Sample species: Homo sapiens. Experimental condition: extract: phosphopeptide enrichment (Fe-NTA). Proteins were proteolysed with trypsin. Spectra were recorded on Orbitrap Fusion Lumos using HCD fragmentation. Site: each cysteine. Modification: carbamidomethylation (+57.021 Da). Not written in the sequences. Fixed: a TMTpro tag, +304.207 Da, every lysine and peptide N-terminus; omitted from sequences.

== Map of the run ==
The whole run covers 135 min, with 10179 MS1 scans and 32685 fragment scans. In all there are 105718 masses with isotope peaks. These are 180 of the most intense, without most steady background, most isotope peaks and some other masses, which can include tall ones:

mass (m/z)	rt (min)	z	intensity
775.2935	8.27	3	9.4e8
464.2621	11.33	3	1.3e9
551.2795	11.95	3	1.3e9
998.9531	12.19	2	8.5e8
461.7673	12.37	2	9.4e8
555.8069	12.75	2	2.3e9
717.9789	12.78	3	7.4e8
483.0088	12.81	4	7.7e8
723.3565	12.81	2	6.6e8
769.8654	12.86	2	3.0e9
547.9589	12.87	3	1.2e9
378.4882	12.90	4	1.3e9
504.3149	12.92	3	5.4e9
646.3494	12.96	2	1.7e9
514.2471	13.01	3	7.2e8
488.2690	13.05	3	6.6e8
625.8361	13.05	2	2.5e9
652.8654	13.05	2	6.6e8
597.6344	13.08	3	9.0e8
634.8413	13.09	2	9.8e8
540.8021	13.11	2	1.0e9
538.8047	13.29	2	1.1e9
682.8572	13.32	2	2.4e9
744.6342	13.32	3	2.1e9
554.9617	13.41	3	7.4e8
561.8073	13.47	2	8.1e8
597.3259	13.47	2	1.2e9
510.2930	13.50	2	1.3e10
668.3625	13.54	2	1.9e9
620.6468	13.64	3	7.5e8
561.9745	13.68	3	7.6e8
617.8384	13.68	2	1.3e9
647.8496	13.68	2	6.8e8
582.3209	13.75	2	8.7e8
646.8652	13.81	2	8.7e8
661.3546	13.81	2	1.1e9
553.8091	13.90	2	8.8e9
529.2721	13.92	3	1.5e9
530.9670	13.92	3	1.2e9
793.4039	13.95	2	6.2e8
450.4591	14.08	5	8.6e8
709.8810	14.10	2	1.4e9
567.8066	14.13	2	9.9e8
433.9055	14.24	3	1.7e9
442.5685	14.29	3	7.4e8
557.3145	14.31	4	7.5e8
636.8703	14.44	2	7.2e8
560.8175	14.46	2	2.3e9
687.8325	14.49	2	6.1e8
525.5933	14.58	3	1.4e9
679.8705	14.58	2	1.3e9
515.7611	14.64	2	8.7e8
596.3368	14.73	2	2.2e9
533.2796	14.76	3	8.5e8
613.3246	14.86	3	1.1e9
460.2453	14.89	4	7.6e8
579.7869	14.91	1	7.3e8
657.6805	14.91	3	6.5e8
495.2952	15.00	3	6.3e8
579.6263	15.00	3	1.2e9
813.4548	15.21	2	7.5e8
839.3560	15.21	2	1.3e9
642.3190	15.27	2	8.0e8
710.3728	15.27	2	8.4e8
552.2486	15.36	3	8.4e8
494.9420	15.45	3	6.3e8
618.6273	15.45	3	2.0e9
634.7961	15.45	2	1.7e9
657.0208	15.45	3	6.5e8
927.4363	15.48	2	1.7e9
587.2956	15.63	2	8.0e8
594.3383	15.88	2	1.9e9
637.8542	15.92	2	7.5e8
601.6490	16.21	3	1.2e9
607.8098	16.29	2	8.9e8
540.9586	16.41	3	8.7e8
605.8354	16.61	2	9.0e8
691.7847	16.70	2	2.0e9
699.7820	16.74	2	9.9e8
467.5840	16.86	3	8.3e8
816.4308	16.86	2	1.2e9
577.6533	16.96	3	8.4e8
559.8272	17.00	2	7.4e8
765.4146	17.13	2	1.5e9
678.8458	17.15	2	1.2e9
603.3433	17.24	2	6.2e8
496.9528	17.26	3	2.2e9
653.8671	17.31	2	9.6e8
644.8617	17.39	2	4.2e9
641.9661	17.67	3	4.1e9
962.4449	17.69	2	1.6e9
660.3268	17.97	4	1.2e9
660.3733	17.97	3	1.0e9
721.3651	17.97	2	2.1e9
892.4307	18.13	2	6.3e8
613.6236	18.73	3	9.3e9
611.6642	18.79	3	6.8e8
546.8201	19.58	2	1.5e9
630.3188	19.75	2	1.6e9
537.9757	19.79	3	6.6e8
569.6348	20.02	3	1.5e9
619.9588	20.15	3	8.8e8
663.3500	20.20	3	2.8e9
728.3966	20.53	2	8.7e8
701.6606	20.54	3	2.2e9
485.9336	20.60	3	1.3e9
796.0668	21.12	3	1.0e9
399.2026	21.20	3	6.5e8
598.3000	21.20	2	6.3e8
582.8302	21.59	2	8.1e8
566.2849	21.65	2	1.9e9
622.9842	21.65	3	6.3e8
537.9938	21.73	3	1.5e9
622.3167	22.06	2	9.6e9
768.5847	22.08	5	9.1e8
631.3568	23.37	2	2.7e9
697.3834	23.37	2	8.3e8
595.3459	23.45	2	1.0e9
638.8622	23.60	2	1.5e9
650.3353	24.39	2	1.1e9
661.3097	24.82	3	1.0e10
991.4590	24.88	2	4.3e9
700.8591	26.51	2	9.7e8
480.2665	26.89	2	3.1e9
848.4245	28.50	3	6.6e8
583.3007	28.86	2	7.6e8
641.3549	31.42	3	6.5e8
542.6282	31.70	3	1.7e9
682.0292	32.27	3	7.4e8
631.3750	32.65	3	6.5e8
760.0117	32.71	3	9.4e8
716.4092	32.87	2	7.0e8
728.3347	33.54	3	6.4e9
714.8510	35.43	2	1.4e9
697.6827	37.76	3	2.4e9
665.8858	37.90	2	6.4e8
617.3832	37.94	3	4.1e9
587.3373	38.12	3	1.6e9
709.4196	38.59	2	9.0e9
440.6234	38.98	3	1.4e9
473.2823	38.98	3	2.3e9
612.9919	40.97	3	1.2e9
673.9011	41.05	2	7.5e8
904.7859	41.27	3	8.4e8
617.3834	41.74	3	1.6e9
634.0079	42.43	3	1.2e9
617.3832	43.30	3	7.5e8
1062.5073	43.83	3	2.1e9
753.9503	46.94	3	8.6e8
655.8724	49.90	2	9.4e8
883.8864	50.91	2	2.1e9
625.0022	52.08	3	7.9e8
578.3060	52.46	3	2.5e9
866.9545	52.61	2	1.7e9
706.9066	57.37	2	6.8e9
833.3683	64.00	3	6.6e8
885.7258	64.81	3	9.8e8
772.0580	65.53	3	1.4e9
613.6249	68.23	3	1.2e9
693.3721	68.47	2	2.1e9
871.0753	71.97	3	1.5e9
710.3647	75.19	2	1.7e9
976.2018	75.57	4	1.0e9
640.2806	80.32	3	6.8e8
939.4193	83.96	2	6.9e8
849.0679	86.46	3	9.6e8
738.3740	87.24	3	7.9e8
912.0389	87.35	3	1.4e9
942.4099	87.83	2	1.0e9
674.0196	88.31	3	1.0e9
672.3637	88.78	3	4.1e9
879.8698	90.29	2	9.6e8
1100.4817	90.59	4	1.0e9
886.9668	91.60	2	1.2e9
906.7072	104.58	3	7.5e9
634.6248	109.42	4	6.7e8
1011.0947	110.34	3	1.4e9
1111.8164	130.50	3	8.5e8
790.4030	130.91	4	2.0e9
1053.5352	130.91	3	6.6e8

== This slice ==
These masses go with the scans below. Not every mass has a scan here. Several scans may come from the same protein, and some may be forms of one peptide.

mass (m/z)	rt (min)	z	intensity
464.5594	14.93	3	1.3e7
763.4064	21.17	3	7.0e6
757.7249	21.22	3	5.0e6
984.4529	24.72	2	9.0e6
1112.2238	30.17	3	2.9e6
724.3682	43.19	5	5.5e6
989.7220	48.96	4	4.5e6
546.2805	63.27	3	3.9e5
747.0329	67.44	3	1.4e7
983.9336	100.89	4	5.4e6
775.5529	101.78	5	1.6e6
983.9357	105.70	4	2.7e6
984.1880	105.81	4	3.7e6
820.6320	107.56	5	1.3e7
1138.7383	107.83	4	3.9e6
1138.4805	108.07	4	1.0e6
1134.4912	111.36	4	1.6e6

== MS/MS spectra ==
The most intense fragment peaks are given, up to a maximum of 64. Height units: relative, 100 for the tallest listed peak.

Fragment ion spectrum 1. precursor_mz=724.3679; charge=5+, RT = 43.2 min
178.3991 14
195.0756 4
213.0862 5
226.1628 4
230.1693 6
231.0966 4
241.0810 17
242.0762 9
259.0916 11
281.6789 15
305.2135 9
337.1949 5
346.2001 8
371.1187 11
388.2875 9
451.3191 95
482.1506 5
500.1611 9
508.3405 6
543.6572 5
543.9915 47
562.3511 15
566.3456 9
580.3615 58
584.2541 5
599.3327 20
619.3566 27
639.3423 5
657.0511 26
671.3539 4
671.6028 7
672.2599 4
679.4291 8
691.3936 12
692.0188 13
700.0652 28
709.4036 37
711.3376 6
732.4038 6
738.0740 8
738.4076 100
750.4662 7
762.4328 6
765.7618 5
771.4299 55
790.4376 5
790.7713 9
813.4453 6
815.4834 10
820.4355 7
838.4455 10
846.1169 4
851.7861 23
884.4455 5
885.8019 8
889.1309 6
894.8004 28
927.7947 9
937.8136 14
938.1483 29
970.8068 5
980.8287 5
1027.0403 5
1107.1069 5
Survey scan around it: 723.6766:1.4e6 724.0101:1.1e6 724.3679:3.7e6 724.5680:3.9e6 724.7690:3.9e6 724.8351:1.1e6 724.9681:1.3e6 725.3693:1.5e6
Matches: {"KESEDKPEIEDVGS[+79.9663]DEEEEK": "near certain"}
Fragment ions: 738.4076: b11^3, 451.3191: y1, 580.3615: y2, 771.4299: b12^3, 543.9915: b6^3, 709.4036: y3, 700.0652: b10^3, 619.3566: b8^3, 657.0511: b9^3, 599.3327: b5^2, 241.0810: int(EE-H2O), 281.6789: y2-H2O^2, 562.3511: y2-H2O, 691.3936: y3-H2O, 259.0916: int(EE), 838.4455: y4, 815.4834: b6^2, 790.7713: b13^3 13C, 305.2135: intact tag, 346.2001: y3-H2O^2, 820.4355: y4-H2O, 1107.1069: b11^2, 884.4455: b15^3, 790.4376: b13^3, 584.2541: int(PEIED), 226.1628: y1^2, 231.0966: int(EE-CO)

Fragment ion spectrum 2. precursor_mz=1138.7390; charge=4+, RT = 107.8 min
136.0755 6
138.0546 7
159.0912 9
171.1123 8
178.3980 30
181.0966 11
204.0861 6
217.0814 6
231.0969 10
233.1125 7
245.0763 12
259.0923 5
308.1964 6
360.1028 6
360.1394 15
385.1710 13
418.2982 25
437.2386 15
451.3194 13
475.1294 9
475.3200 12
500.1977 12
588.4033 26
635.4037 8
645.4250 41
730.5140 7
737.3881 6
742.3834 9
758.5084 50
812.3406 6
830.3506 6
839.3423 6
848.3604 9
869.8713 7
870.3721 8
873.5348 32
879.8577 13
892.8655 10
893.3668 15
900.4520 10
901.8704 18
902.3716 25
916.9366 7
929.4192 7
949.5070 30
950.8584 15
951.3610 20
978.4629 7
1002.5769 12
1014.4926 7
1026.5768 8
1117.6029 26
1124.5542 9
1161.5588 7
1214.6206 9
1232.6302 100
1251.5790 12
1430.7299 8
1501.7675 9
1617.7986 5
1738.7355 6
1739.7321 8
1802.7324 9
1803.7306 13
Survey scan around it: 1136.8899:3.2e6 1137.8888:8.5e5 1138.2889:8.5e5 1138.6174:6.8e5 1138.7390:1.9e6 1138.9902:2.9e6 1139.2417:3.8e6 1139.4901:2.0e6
Matches: {"LGLGIDEDDPTADDTSAAVTEEMPPLEGDDDTS[+79.9663]RM[+15.9949]EEVD isolated at M+1": "likely", "LGLGIDEDDPTADDTSAAVTEEMPPLEGDDDT[+79.9663]SRM[+15.9949]EEVD isolated at M+1": "long shot"}
Localization is not certain.
Fragment ions, assuming the first: 1232.6302: b9, 758.5084: b5, 645.4250: b4, 873.5348: b6, 588.4033: b3, 1117.6029: b8, 418.2982: b1, 902.3716: y16-H3PO4^2 13C, 951.3610: y16^2 13C, 901.8704: y16-H3PO4^2, 950.8584: y16^2, 360.1394: int(TEE), 437.2386: int(PPLE), 1803.7306: y16-H3PO4 13C, 385.1710: int(DPTA), 1002.5769: b7, 500.1977: int(PTADD), 245.0763: int(DE), 475.3200: b2, 231.0969: int(TE), 475.1294: int(DEDD), 1802.7324: y16-H3PO4, 1214.6206: b9-H2O, 1501.7675: b12, 1430.7299: b11, 171.1123: int(GL), 730.5140: a5, 233.1125: y2, 360.1028: int(DED), 217.0814: int(DT), 308.1964: int(PPL), 259.0923: int(EE)

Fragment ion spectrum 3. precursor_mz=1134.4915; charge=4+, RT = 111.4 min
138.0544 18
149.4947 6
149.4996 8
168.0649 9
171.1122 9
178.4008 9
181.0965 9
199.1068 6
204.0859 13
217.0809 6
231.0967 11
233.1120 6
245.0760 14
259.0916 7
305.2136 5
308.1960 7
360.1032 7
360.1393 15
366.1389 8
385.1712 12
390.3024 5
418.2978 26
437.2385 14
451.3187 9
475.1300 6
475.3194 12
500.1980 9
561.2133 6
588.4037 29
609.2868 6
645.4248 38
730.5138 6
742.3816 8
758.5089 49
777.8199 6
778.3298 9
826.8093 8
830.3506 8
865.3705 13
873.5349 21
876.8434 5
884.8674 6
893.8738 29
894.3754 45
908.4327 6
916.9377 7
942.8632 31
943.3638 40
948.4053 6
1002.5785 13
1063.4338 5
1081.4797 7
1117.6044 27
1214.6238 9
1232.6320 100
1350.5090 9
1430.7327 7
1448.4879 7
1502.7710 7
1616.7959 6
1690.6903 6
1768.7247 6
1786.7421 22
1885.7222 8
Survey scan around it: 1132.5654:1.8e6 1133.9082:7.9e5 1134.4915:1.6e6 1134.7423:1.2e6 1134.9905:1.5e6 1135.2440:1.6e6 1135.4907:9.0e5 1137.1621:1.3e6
Matches: {"LGLGIDEDDPTADDTSAAVTEEMPPLEGDDDT[+79.9663]SRMEEVD": "likely", "LGLGIDEDDPTADDTSAAVTEEMPPLEGDDDTS[+79.9663]RMEEVD": "long shot"}
Localization is not certain.
Fragment ions, assuming the first: 1232.6320: b9, 758.5089: b5, 894.3754: y16-H3PO4^2 13C, 943.3638: y16^2 13C, 645.4248: b4, 942.8632: y16^2, 588.4037: b3, 893.8738: y16-H3PO4^2, 1117.6044: b8, 418.2978: b1, 1786.7421: y16-H3PO4, 873.5349: b6, 360.1393: int(TEE), 437.2385: int(PPLE), 245.0760: int(DE), 865.3705: y7, 1002.5785: b7, 475.3194: b2, 385.1712: int(DPTA), 231.0967: int(TE), 500.1980: int(PTADD), 1350.5090: y12-H3PO4, 171.1122: int(GL), 181.0965: int(PT-H2O), 1214.6238: b9-H2O, 1448.4879: y12, 360.1032: int(DED), 1430.7327: b11, 308.1960: int(PPL), 259.0916: int(EE), 609.2868: int(PPLEGD), 475.1300: int(DEDD), 948.4053: y8-H3PO4, 233.1120: y2, 730.5138: a5, 217.0809: int(DT), 199.1068: int(PT), 1616.7959: b13, 390.3024: a1, 305.2136: intact tag, 1063.4338: y9-H3PO4

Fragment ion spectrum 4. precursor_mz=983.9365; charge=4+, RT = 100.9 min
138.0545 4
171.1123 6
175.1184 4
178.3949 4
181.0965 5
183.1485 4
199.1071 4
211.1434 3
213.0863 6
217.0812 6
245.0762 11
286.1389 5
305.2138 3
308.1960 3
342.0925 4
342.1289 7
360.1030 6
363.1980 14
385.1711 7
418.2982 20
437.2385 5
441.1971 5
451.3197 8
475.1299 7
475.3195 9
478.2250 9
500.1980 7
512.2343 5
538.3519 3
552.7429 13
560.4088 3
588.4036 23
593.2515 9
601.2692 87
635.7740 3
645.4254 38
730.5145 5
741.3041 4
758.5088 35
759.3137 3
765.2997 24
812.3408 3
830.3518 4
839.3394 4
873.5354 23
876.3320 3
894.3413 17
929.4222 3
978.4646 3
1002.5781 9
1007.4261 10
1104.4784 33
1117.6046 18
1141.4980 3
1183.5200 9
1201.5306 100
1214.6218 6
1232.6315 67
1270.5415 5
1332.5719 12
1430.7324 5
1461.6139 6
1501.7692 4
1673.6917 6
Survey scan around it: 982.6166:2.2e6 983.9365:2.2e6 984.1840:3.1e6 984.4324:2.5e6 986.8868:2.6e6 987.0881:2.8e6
Matches: {"LGLGIDEDDPTADDTSAAVT[+79.9663]EEMPPLEGDDDTSR isolated at M+1": "toss-up", "LGLGIDEDDPTADDTS[+79.9663]AAVTEEMPPLEGDDDTSR isolated at M+1": "long shot", "LGLGIDEDDPTADDT[+79.9663]SAAVTEEMPPLEGDDDTSR isolated at M+1": "long shot"}
Localization is not certain.
Fragment ions, assuming the first: 1201.5306: y11, 601.2692: y11^2, 1232.6315: b9, 645.4254: b4, 758.5088: b5, 1104.4784: y10, 765.2997: y7, 588.4036: b3, 873.5354: b6, 418.2982: b1, 1117.6046: b8, 894.3413: y8, 363.1980: y3, 552.7429: y10^2, 1332.5719: y12, 245.0762: int(DE), 1007.4261: y9, 475.3195: b2, 593.2515: y5, 1183.5200: y11-H2O, 478.2250: y4, 1002.5781: b7, 385.1711: int(DPTA), 500.1980: int(PTADD), 475.1299: int(DEDD), 171.1123: int(GL), 1214.6218: b9-H2O, 1461.6139: y13, 1673.6917: y15-H3PO4, 213.0863: int(DP), 360.1030: int(DED), 217.0812: int(DT), 181.0965: int(PT-H2O), 1430.7324: b11, 512.2343: int(PLEGD), 730.5145: a5, 437.2385: int(PPLE), 286.1389: int(GID), 183.1485: int(PL-CO), 175.1184: y1, 342.0925: int(DED-H2O), 1501.7692: b12, 199.1071: int(PT), 305.2138: intact tag, 560.4088: a3, 876.3320: y8-H2O, 308.1960: int(PPL), 211.1434: int(PL)

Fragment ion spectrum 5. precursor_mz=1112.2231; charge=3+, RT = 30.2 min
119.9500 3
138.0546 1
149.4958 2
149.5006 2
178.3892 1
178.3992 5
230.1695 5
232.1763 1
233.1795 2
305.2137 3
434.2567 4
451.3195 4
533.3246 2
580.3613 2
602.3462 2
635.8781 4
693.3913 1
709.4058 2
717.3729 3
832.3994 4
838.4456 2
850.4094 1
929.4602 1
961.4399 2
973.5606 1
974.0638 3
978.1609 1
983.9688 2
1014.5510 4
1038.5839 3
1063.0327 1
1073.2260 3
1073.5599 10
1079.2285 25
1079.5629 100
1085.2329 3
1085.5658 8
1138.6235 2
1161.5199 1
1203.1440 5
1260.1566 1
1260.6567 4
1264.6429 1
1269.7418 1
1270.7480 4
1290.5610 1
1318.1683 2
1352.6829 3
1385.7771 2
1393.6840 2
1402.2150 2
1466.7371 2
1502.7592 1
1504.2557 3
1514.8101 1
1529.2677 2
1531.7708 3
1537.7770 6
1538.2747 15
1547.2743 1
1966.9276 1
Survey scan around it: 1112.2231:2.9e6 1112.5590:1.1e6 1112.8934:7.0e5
Matches: {"EVS[+79.9663]DDEAEEKEDKEEEK": "near certain"}
Fragment ions: 1079.5629: parent-H3PO4^3, 1203.1440: y12^2, 1260.6567: y13^2, 434.2567: b1, 1270.7480: y5, 635.8781: y5^2, 451.3195: y1, 832.3994: b5-H3PO4, 717.3729: b4-H3PO4, 305.2137: intact tag, 1038.5839: y9^2, 1352.6829: y15-H3PO4^2, 974.0638: y8^2, 1402.2150: y16-H3PO4^2, 533.3246: b2, 983.9688: b12-H3PO4^2, 1138.6235: y11^2, 602.3462: b3-H3PO4, 1318.1683: y14^2, 580.3613: y2, 838.4456: y4, 1393.6840: b16-H3PO4^2, 1385.7771: y6, 961.4399: b6-H3PO4, 709.4058: y3, 1161.5199: b8-H3PO4, 1264.6429: b14-H3PO4^2, 1290.5610: b9-H3PO4, 693.3913: y6^2, 1514.8101: y7, 1966.9276: b12-H3PO4

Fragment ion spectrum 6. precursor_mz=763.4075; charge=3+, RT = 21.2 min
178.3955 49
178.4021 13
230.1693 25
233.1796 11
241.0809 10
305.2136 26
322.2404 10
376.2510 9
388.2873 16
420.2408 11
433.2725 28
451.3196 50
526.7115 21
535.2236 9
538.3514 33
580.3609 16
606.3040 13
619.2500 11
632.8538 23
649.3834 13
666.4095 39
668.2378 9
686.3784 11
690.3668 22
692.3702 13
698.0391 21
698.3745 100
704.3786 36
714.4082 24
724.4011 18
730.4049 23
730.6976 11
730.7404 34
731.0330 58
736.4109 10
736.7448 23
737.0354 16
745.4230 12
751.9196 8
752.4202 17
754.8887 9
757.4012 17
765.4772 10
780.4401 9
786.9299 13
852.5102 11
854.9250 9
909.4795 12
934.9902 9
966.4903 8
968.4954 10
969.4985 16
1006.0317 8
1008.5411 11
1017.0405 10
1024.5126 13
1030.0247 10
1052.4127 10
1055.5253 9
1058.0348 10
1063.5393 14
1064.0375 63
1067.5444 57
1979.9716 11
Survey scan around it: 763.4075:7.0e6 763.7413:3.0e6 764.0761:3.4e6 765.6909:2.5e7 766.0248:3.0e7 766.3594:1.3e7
Matches: {"DKEVS[-18.0106]DDEAEEK": "likely", "DKE[-18.0106]VSDDEAEEK": "long shot"}
Localization is not certain.
Fragment ions, assuming the first: 451.3196: y1, 305.2136: intact tag, 632.8538: b6^2, 690.3668: b7^2, 757.4012: parent-H2O^3, 580.3609: y2, 692.3702: y3-NH3, 1024.5126: y6, 909.4795: y5, 420.2408: b1, 854.9250: b10^2, 754.8887: b8^2, 780.4401: y4, 934.9902: y11^2

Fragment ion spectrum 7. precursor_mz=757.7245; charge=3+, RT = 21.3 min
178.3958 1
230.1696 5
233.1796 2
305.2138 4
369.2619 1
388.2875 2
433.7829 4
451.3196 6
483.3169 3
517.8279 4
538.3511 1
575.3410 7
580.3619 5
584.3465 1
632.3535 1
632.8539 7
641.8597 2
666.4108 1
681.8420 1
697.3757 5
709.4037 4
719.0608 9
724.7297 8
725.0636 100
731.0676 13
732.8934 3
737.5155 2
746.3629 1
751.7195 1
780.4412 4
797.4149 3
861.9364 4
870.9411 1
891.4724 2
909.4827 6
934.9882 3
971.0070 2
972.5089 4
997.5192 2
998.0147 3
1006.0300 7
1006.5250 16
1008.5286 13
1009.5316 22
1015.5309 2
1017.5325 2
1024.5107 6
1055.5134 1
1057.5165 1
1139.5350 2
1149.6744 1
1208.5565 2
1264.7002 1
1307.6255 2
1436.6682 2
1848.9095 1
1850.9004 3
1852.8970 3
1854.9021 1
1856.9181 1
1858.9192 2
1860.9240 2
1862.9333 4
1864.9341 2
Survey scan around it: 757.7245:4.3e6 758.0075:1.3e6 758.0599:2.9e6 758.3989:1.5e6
Matches: {"KEVS[+79.9663]DDEAEEK": "near certain"}
Fragment ions: 725.0636: parent-H3PO4^3, 632.8539: b6-H3PO4^2, 575.3410: b5-H3PO4^2, 451.3196: y1, 909.4827: y5, 1024.5107: y6, 580.3619: y2, 697.3757: b7-H3PO4^2, 433.7829: b2^2, 780.4412: y4, 709.4037: y3, 305.2138: intact tag, 861.9364: b10-H3PO4^2, 517.8279: b4-H3PO4^2, 797.4149: b9-H3PO4^2, 483.3169: b3^2, 732.8934: b8-H3PO4^2, 1208.5565: y8-H3PO4, 1139.5350: y7, 1307.6255: y9-H3PO4, 891.4724: y5-H2O, 1436.6682: y10-H3PO4, 737.5155: b1, 681.8420: b6^2, 746.3629: b7^2, 1264.7002: b6-H3PO4, 1149.6744: b5-H3PO4, 369.2619: b1^2, 751.7195: parent-H2O^3

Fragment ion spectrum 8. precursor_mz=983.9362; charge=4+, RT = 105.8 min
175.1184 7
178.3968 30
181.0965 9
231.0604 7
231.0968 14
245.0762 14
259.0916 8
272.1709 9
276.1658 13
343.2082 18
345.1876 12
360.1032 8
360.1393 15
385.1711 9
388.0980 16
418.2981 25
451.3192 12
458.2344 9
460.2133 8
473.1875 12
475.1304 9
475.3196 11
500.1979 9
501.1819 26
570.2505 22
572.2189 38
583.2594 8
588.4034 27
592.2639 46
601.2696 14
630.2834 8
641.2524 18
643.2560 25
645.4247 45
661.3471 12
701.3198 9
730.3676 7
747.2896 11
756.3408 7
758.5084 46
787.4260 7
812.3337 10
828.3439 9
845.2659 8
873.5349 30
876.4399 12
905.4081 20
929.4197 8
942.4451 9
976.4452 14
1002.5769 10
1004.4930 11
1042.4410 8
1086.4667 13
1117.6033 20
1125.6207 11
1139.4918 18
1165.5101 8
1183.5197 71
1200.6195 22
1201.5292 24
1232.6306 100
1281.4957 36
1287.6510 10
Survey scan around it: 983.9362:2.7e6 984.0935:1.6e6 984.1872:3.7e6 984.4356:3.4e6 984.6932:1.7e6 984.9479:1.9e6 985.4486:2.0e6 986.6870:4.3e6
Matches: {"LGLGIDEDDPTADDTSAAVTEEMPPLEGDDDTS[+79.9663]R isolated at M+1": "likely", "LGLGIDEDDPTADDTSAAVTEEMPPLEGDDDT[+79.9663]SR isolated at M+1": "long shot"}
Localization is not certain.
Fragment ions, assuming the first: 1232.6306: b9, 1183.5197: y11-H3PO4, 758.5084: b5, 592.2639: y11-H3PO4^2, 645.4247: b4, 1281.4957: y11, 873.5349: b6, 588.4034: b3, 418.2981: b1, 1117.6033: b8, 641.2524: y11^2, 360.1393: int(TEE), 245.0762: int(DE), 231.0968: int(TE), 1086.4667: y10-H3PO4, 473.1875: int(IDED), 345.1876: y3-H3PO4, 747.2896: y7-H3PO4, 475.3196: b2, 1002.5769: b7, 475.1304: int(DEDD), 385.1711: int(DPTA), 500.1979: int(PTADD), 845.2659: y7, 259.0916: int(EE), 360.1032: int(DED), 460.2133: y4-H3PO4, 175.1184: y1, 231.0604: int(DD)

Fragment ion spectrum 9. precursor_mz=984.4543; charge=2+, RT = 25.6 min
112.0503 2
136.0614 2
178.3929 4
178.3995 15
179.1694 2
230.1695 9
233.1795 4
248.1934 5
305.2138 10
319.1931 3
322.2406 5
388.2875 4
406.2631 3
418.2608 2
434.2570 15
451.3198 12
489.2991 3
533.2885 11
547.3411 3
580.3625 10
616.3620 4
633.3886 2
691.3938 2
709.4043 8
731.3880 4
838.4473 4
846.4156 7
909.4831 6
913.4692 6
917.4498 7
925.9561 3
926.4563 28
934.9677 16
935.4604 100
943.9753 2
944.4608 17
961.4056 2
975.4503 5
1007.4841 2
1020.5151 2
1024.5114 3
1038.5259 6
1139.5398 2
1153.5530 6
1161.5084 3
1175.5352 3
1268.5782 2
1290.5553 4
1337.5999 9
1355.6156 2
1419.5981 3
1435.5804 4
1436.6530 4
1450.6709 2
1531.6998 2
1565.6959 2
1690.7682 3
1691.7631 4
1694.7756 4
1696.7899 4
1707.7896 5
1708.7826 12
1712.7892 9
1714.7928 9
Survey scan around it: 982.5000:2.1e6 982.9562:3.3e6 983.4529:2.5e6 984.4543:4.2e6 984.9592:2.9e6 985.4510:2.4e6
Matches: {"EVS[+79.9663]DDEAEEKE": "near certain"}
Fragment ions: 935.4604: parent-H3PO4^2, 434.2570: b1, 305.2138: intact tag, 580.3625: y2, 1337.5999: y9-H3PO4, 709.4043: y3, 1153.5530: y7, 1038.5259: y6, 909.4831: y5, 975.4503: parent-H2O^2, 838.4473: y4, 1435.5804: y9, 1290.5553: b9-H3PO4, 406.2631: a1, 1268.5782: y8, 691.3938: y3-H2O, 1020.5151: y6-H2O

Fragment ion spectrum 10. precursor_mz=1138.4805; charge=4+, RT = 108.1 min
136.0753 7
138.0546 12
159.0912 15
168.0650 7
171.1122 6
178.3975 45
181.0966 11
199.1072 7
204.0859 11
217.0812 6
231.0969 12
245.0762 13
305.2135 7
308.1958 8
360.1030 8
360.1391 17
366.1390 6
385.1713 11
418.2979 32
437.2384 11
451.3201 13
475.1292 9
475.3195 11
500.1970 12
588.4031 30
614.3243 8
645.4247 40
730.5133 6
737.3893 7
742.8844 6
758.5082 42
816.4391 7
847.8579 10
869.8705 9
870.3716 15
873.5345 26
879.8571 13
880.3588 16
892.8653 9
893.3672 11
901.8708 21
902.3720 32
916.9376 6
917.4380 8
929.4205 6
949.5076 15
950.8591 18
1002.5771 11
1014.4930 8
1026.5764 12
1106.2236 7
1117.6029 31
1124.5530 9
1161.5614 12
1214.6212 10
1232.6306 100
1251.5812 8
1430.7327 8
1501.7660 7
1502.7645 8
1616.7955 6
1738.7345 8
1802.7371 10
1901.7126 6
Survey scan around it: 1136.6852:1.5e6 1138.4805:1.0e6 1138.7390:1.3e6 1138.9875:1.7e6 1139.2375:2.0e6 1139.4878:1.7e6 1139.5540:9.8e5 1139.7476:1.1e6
Matches: {"LGLGIDEDDPTADDTSAAVTEEMPPLEGDDDTS[+79.9663]RM[+15.9949]EEVD": "likely", "LGLGIDEDDPTADDTSAAVTEEMPPLEGDDDT[+79.9663]SRM[+15.9949]EEVD": "long shot"}
Localization is not certain.
Fragment ions, assuming the first: 1232.6306: b9, 758.5082: b5, 645.4247: b4, 418.2979: b1, 902.3720: y16-H3PO4^2 13C, 1117.6029: b8, 588.4031: b3, 873.5345: b6, 901.8708: y16-H3PO4^2, 950.8591: y16^2, 360.1391: int(TEE), 245.0762: int(DE), 500.1970: int(PTADD), 231.0969: int(TE), 385.1713: int(DPTA), 1002.5771: b7, 475.3195: b2, 437.2384: int(PPLE), 181.0966: int(PT-H2O), 1214.6212: b9-H2O, 1802.7371: y16-H3PO4, 475.1292: int(DEDD), 1430.7327: b11, 360.1030: int(DED), 308.1958: int(PPL), 1502.7645: b12 13C, 1501.7660: b12, 199.1072: int(PT), 305.2135: intact tag, 171.1122: int(GL), 730.5133: a5, 1616.7955: b13, 217.0812: int(DT)

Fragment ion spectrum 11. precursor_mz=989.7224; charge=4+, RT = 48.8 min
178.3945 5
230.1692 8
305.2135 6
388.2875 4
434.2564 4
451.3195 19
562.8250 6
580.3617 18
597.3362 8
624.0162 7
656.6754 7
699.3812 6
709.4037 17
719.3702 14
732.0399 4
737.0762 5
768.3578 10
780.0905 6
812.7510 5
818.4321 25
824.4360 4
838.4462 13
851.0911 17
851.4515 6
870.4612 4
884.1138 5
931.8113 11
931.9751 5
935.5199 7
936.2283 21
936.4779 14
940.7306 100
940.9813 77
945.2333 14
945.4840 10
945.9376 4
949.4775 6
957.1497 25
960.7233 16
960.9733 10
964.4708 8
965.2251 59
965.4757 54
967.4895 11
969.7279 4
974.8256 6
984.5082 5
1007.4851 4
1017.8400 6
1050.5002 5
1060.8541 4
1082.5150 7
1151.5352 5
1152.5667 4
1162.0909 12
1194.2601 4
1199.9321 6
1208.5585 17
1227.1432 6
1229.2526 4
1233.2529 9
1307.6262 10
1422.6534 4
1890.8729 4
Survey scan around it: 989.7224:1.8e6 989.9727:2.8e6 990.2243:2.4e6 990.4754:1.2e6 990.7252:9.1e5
Compared with scan 1, the neutral mass is about 338.06 Da heavier. Shared peaks include that scan's y1, y2, y3 and y4. Moved by the same mass, divided by the ion's charge: that scan's b5^2 to 768.3578 (b7^2 here), b6^2 to 984.5082 (b8^2 here), b6^3 to 656.6754 (b8^3 here), b8^3 to 732.0399 (b10^3 here), b10^3 to 812.7510 (b12^3 here).
Matches: {"EEKES[+79.9663]EDKPEIEDVGS[+79.9663]DEEEEK": "near certain"}
Fragment ions: 965.2251: parent-H3PO4^4, 965.4757: parent-H3PO4^4 13C, 451.3195: y1, 580.3617: y2, 709.4037: y3, 851.0911: b13^3, 1208.5585: y8-H3PO4, 719.3702: b7-H3PO4^2, 838.4462: y4, 1162.0909: y15-H3PO4^2, 967.4895: y5, 1307.6262: y9-H3PO4, 768.3578: b7^2, 597.3362: b5-H3PO4^2, 656.6754: b8^3, 935.5199: b8-H3PO4^2, 1082.5150: y6, 305.2135: intact tag, 1227.1432: b13-H3PO4^2, 949.4775: y5-H2O, 562.8250: b4^2, 984.5082: b8^2, 812.7510: b12^3, 1151.5352: y7-H3PO4, 884.1138: b14^3, 732.0399: b10^3, 1422.6534: y10-H3PO4, 434.2564: b1, 945.9376: y14-H3PO4^2, 1890.8729: y14-H3PO4

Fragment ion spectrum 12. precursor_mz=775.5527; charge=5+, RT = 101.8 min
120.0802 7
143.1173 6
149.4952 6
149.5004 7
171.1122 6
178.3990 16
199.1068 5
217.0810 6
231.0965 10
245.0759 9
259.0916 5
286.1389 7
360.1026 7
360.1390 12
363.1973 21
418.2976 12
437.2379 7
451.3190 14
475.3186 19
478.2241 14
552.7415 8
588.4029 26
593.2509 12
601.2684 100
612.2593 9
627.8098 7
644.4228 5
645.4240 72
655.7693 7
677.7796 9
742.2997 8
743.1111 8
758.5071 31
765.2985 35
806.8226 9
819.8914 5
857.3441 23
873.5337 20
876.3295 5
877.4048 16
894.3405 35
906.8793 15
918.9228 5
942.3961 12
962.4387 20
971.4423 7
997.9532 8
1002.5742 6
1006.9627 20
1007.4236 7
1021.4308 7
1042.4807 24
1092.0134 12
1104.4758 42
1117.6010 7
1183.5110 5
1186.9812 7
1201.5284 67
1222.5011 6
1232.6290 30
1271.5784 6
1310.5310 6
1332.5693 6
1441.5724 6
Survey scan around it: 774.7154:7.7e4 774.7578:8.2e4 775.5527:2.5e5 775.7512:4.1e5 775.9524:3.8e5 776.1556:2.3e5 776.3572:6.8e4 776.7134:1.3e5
Matches: {"LGLGIDEDDPTADDTSAAVTEEMPPLEGDDDTSR with a sodium ion in place of a proton (+21.982 Da); the site is not settled": "very likely"}
Fragment ions: 601.2684: y11^2, 645.4240: b4, 1201.5284: y11, 1104.4758: y10, 765.2985: y7, 894.3405: y8, 758.5071: b5, 1232.6290: b9, 588.4029: b3, 857.3441: y15^2, 363.1973: y3, 873.5337: b6, 475.3186: b2, 906.8793: y16^2, 478.2241: y4, 593.2509: y5, 418.2976: b1, 942.3961: y17^2, 245.0759: int(DE), 806.8226: y14^2, 552.7415: y10^2, 1186.9812: y22^2, 1021.4308: y19^2, 286.1389: int(GID), 360.1026: int(DED), 1007.4236: y9, 437.2379: int(PPLE), 1117.6010: b8, 1002.5742: b7, 143.1173: int(GL-CO), 1332.5693: y12, 1222.5011: y23^2, 171.1122: int(GL), 217.0810: int(DT), 1183.5110: y11-H2O, 876.3295: y8-H2O, 199.1068: int(PT)

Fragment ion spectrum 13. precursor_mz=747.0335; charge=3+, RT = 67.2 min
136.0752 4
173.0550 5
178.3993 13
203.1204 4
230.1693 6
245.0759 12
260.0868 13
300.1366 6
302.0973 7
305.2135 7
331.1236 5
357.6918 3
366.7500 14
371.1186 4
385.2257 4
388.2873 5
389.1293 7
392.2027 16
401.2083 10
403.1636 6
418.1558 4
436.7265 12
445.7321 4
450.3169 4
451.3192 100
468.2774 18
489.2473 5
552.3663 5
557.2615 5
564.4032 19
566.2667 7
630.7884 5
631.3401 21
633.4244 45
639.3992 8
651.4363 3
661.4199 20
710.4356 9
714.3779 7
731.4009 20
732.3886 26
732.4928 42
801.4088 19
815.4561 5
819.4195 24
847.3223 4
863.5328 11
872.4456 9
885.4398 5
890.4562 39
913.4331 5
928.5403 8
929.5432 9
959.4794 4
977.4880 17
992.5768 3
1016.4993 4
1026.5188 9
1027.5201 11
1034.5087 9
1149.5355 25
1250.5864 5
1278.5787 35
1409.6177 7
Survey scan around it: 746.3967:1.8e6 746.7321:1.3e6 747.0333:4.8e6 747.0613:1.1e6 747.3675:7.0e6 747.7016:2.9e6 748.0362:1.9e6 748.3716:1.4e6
Matches: {"YYTSASGDEMVS[+79.9663]LK": "near certain"}
Fragment ions: 451.3192: y1, 633.4244: y3-H3PO4, 732.4928: y4-H3PO4, 890.4562: b5, 1278.5787: b9, 732.3886: b3, 1149.5355: b8, 819.4195: b4, 631.3401: b2, 731.4009: y3, 564.4032: y2, 801.4088: b4-H2O, 468.2774: b1, 977.4880: b6, 366.7500: y4-H3PO4^2, 260.0868: int(SGD), 245.0759: int(DE), 863.5328: y5-H3PO4, 1034.5087: b7, 872.4456: b5-H2O, 389.1293: int(SGDE), 305.2135: intact tag, 714.3779: parent-H3PO4^3, 1409.6177: b10, 302.0973: int(GDE), 1250.5864: a9, 331.1236: int(ASGD), 173.0550: int(GD), 136.0752: imm(Y), 1016.4993: b7-H2O, 959.4794: b6-H2O, 992.5768: y6-H3PO4, 357.6918: y3-NH3^2

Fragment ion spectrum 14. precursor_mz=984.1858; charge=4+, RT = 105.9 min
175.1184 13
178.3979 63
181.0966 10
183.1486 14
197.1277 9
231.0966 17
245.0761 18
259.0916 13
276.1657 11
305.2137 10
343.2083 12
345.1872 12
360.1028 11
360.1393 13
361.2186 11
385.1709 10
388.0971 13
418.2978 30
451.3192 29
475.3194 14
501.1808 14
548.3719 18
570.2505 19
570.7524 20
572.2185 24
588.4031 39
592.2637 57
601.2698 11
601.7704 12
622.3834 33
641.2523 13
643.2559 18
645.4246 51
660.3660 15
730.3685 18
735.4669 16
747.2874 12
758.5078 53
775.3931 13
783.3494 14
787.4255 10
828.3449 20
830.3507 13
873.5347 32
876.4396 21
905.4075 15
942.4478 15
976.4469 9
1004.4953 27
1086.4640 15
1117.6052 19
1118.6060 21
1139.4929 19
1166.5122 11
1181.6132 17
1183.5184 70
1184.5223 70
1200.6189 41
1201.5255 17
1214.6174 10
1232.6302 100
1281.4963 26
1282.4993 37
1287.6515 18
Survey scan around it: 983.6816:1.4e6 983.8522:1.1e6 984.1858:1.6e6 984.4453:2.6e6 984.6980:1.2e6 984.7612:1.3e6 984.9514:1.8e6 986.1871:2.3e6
Matches: {"LGLGIDEDDPTADDTSAAVTEEMPPLEGDDDTS[+79.9663]R isolated at M+2": "likely", "LGLGIDEDDPTADDTSAAVTEEMPPLEGDDDT[+79.9663]SR isolated at M+2": "long shot"}
Localization is not certain.
Fragment ions, assuming the first: 1232.6302: b9, 1184.5223: y11-H3PO4 13C, 1183.5184: y11-H3PO4, 592.2637: y11-H3PO4^2, 758.5078: b5, 645.4246: b4, 588.4031: b3, 1282.4993: y11 13C, 873.5347: b6, 418.2978: b1, 1281.4963: y11, 1118.6060: b8 13C, 1117.6052: b8, 1086.4640: y10-H3PO4, 475.3194: b2, 641.2523: y11^2, 175.1184: y1, 360.1393: int(TEE), 747.2874: y7-H3PO4, 345.1872: y3-H3PO4, 360.1028: int(DED), 1214.6174: b9-H2O, 305.2137: intact tag, 385.1709: int(DPTA)

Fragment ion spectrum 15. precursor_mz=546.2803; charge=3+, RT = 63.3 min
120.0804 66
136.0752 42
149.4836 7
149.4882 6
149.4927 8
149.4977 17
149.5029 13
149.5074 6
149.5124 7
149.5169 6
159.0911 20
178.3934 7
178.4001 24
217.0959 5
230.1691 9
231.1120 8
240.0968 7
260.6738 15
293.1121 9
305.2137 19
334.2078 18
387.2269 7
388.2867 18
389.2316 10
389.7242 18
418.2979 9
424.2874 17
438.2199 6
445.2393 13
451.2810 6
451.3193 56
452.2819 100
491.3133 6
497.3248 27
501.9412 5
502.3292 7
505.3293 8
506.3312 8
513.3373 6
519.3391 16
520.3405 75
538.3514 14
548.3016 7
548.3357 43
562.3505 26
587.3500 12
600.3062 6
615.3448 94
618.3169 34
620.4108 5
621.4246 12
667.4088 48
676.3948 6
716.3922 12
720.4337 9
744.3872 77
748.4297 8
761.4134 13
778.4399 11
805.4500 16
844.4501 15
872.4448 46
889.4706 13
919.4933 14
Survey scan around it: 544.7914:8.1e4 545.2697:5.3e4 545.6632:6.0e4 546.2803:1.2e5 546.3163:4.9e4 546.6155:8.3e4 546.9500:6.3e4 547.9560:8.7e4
Matches: {"FYEQFS[+79.9663]K": "near certain"}
Fragment ions: 452.2819: b1, 615.3448: b2, 744.3872: b3, 520.3405: y2-H3PO4, 120.0804: imm(F), 451.3193: y1, 667.4088: y3-H3PO4, 872.4448: b4, 136.0752: imm(Y), 618.3169: y2, 305.2137: intact tag, 334.2078: y3-H3PO4^2, 424.2874: a1, 260.6738: y2-H3PO4^2, 844.4501: a4, 716.3922: a3, 587.3500: a2, 293.1121: int(YE), 438.2199: y4-H2O^2, 600.3062: y2-H2O

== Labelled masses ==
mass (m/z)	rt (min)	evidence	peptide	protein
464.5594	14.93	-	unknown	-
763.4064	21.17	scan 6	DKEVS[-18.0106]DDEAEEK (site uncertain)	HSP90AA1
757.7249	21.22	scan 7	KEVS[+79.9663]DDEAEEK	HSP90AA1
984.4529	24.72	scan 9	EVS[+79.9663]DDEAEEKE	HSP90AA1
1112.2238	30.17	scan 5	EVS[+79.9663]DDEAEEKEDKEEEK	HSP90AA1
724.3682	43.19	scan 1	KESEDKPEIEDVGS[+79.9663]DEEEEK	HSP90AA1
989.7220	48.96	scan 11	EEKES[+79.9663]EDKPEIEDVGS[+79.9663]DEEEEK	HSP90AA1
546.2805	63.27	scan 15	FYEQFS[+79.9663]K	HSP90AA1
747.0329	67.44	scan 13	YYTSASGDEMVS[+79.9663]LK	HSP90AA1
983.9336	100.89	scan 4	LGLGIDEDDPTADDTSAAVT[+79.9663]EEMPPLEGDDDTSR isolated at M+1 (site uncertain)	HSP90AA1
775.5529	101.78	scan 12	LGLGIDEDDPTADDTSAAVTEEMPPLEGDDDTSR, carrying a sodium ion in place of a proton (+21.982 Da) at an undetermined site	HSP90AA1
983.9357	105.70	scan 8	LGLGIDEDDPTADDTSAAVTEEMPPLEGDDDTS[+79.9663]R isolated at M+1 (site uncertain)	HSP90AA1
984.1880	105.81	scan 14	LGLGIDEDDPTADDTSAAVTEEMPPLEGDDDTS[+79.9663]R isolated at M+2 (site uncertain)	HSP90AA1
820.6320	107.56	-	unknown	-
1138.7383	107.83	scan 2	LGLGIDEDDPTADDTSAAVTEEMPPLEGDDDTS[+79.9663]RM[+15.9949]EEVD isolated at M+1 (site uncertain)	HSP90AA1
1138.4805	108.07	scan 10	LGLGIDEDDPTADDTSAAVTEEMPPLEGDDDTS[+79.9663]RM[+15.9949]EEVD (site uncertain)	HSP90AA1
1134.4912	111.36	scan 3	LGLGIDEDDPTADDTSAAVTEEMPPLEGDDDT[+79.9663]SRMEEVD (site uncertain)	HSP90AA1

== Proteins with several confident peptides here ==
- Scans 1, 2, 3, 4, 5, 6, 7, 8, 9, 10, 11, 12, 13, 14 and 15: 10 peptides of Heat shock protein HSP 90-alpha (HSP90AA1, P07900). These scans cover residues 227-245, 248-269, 437-443, 465-478 and 694-732 of its 732 residues.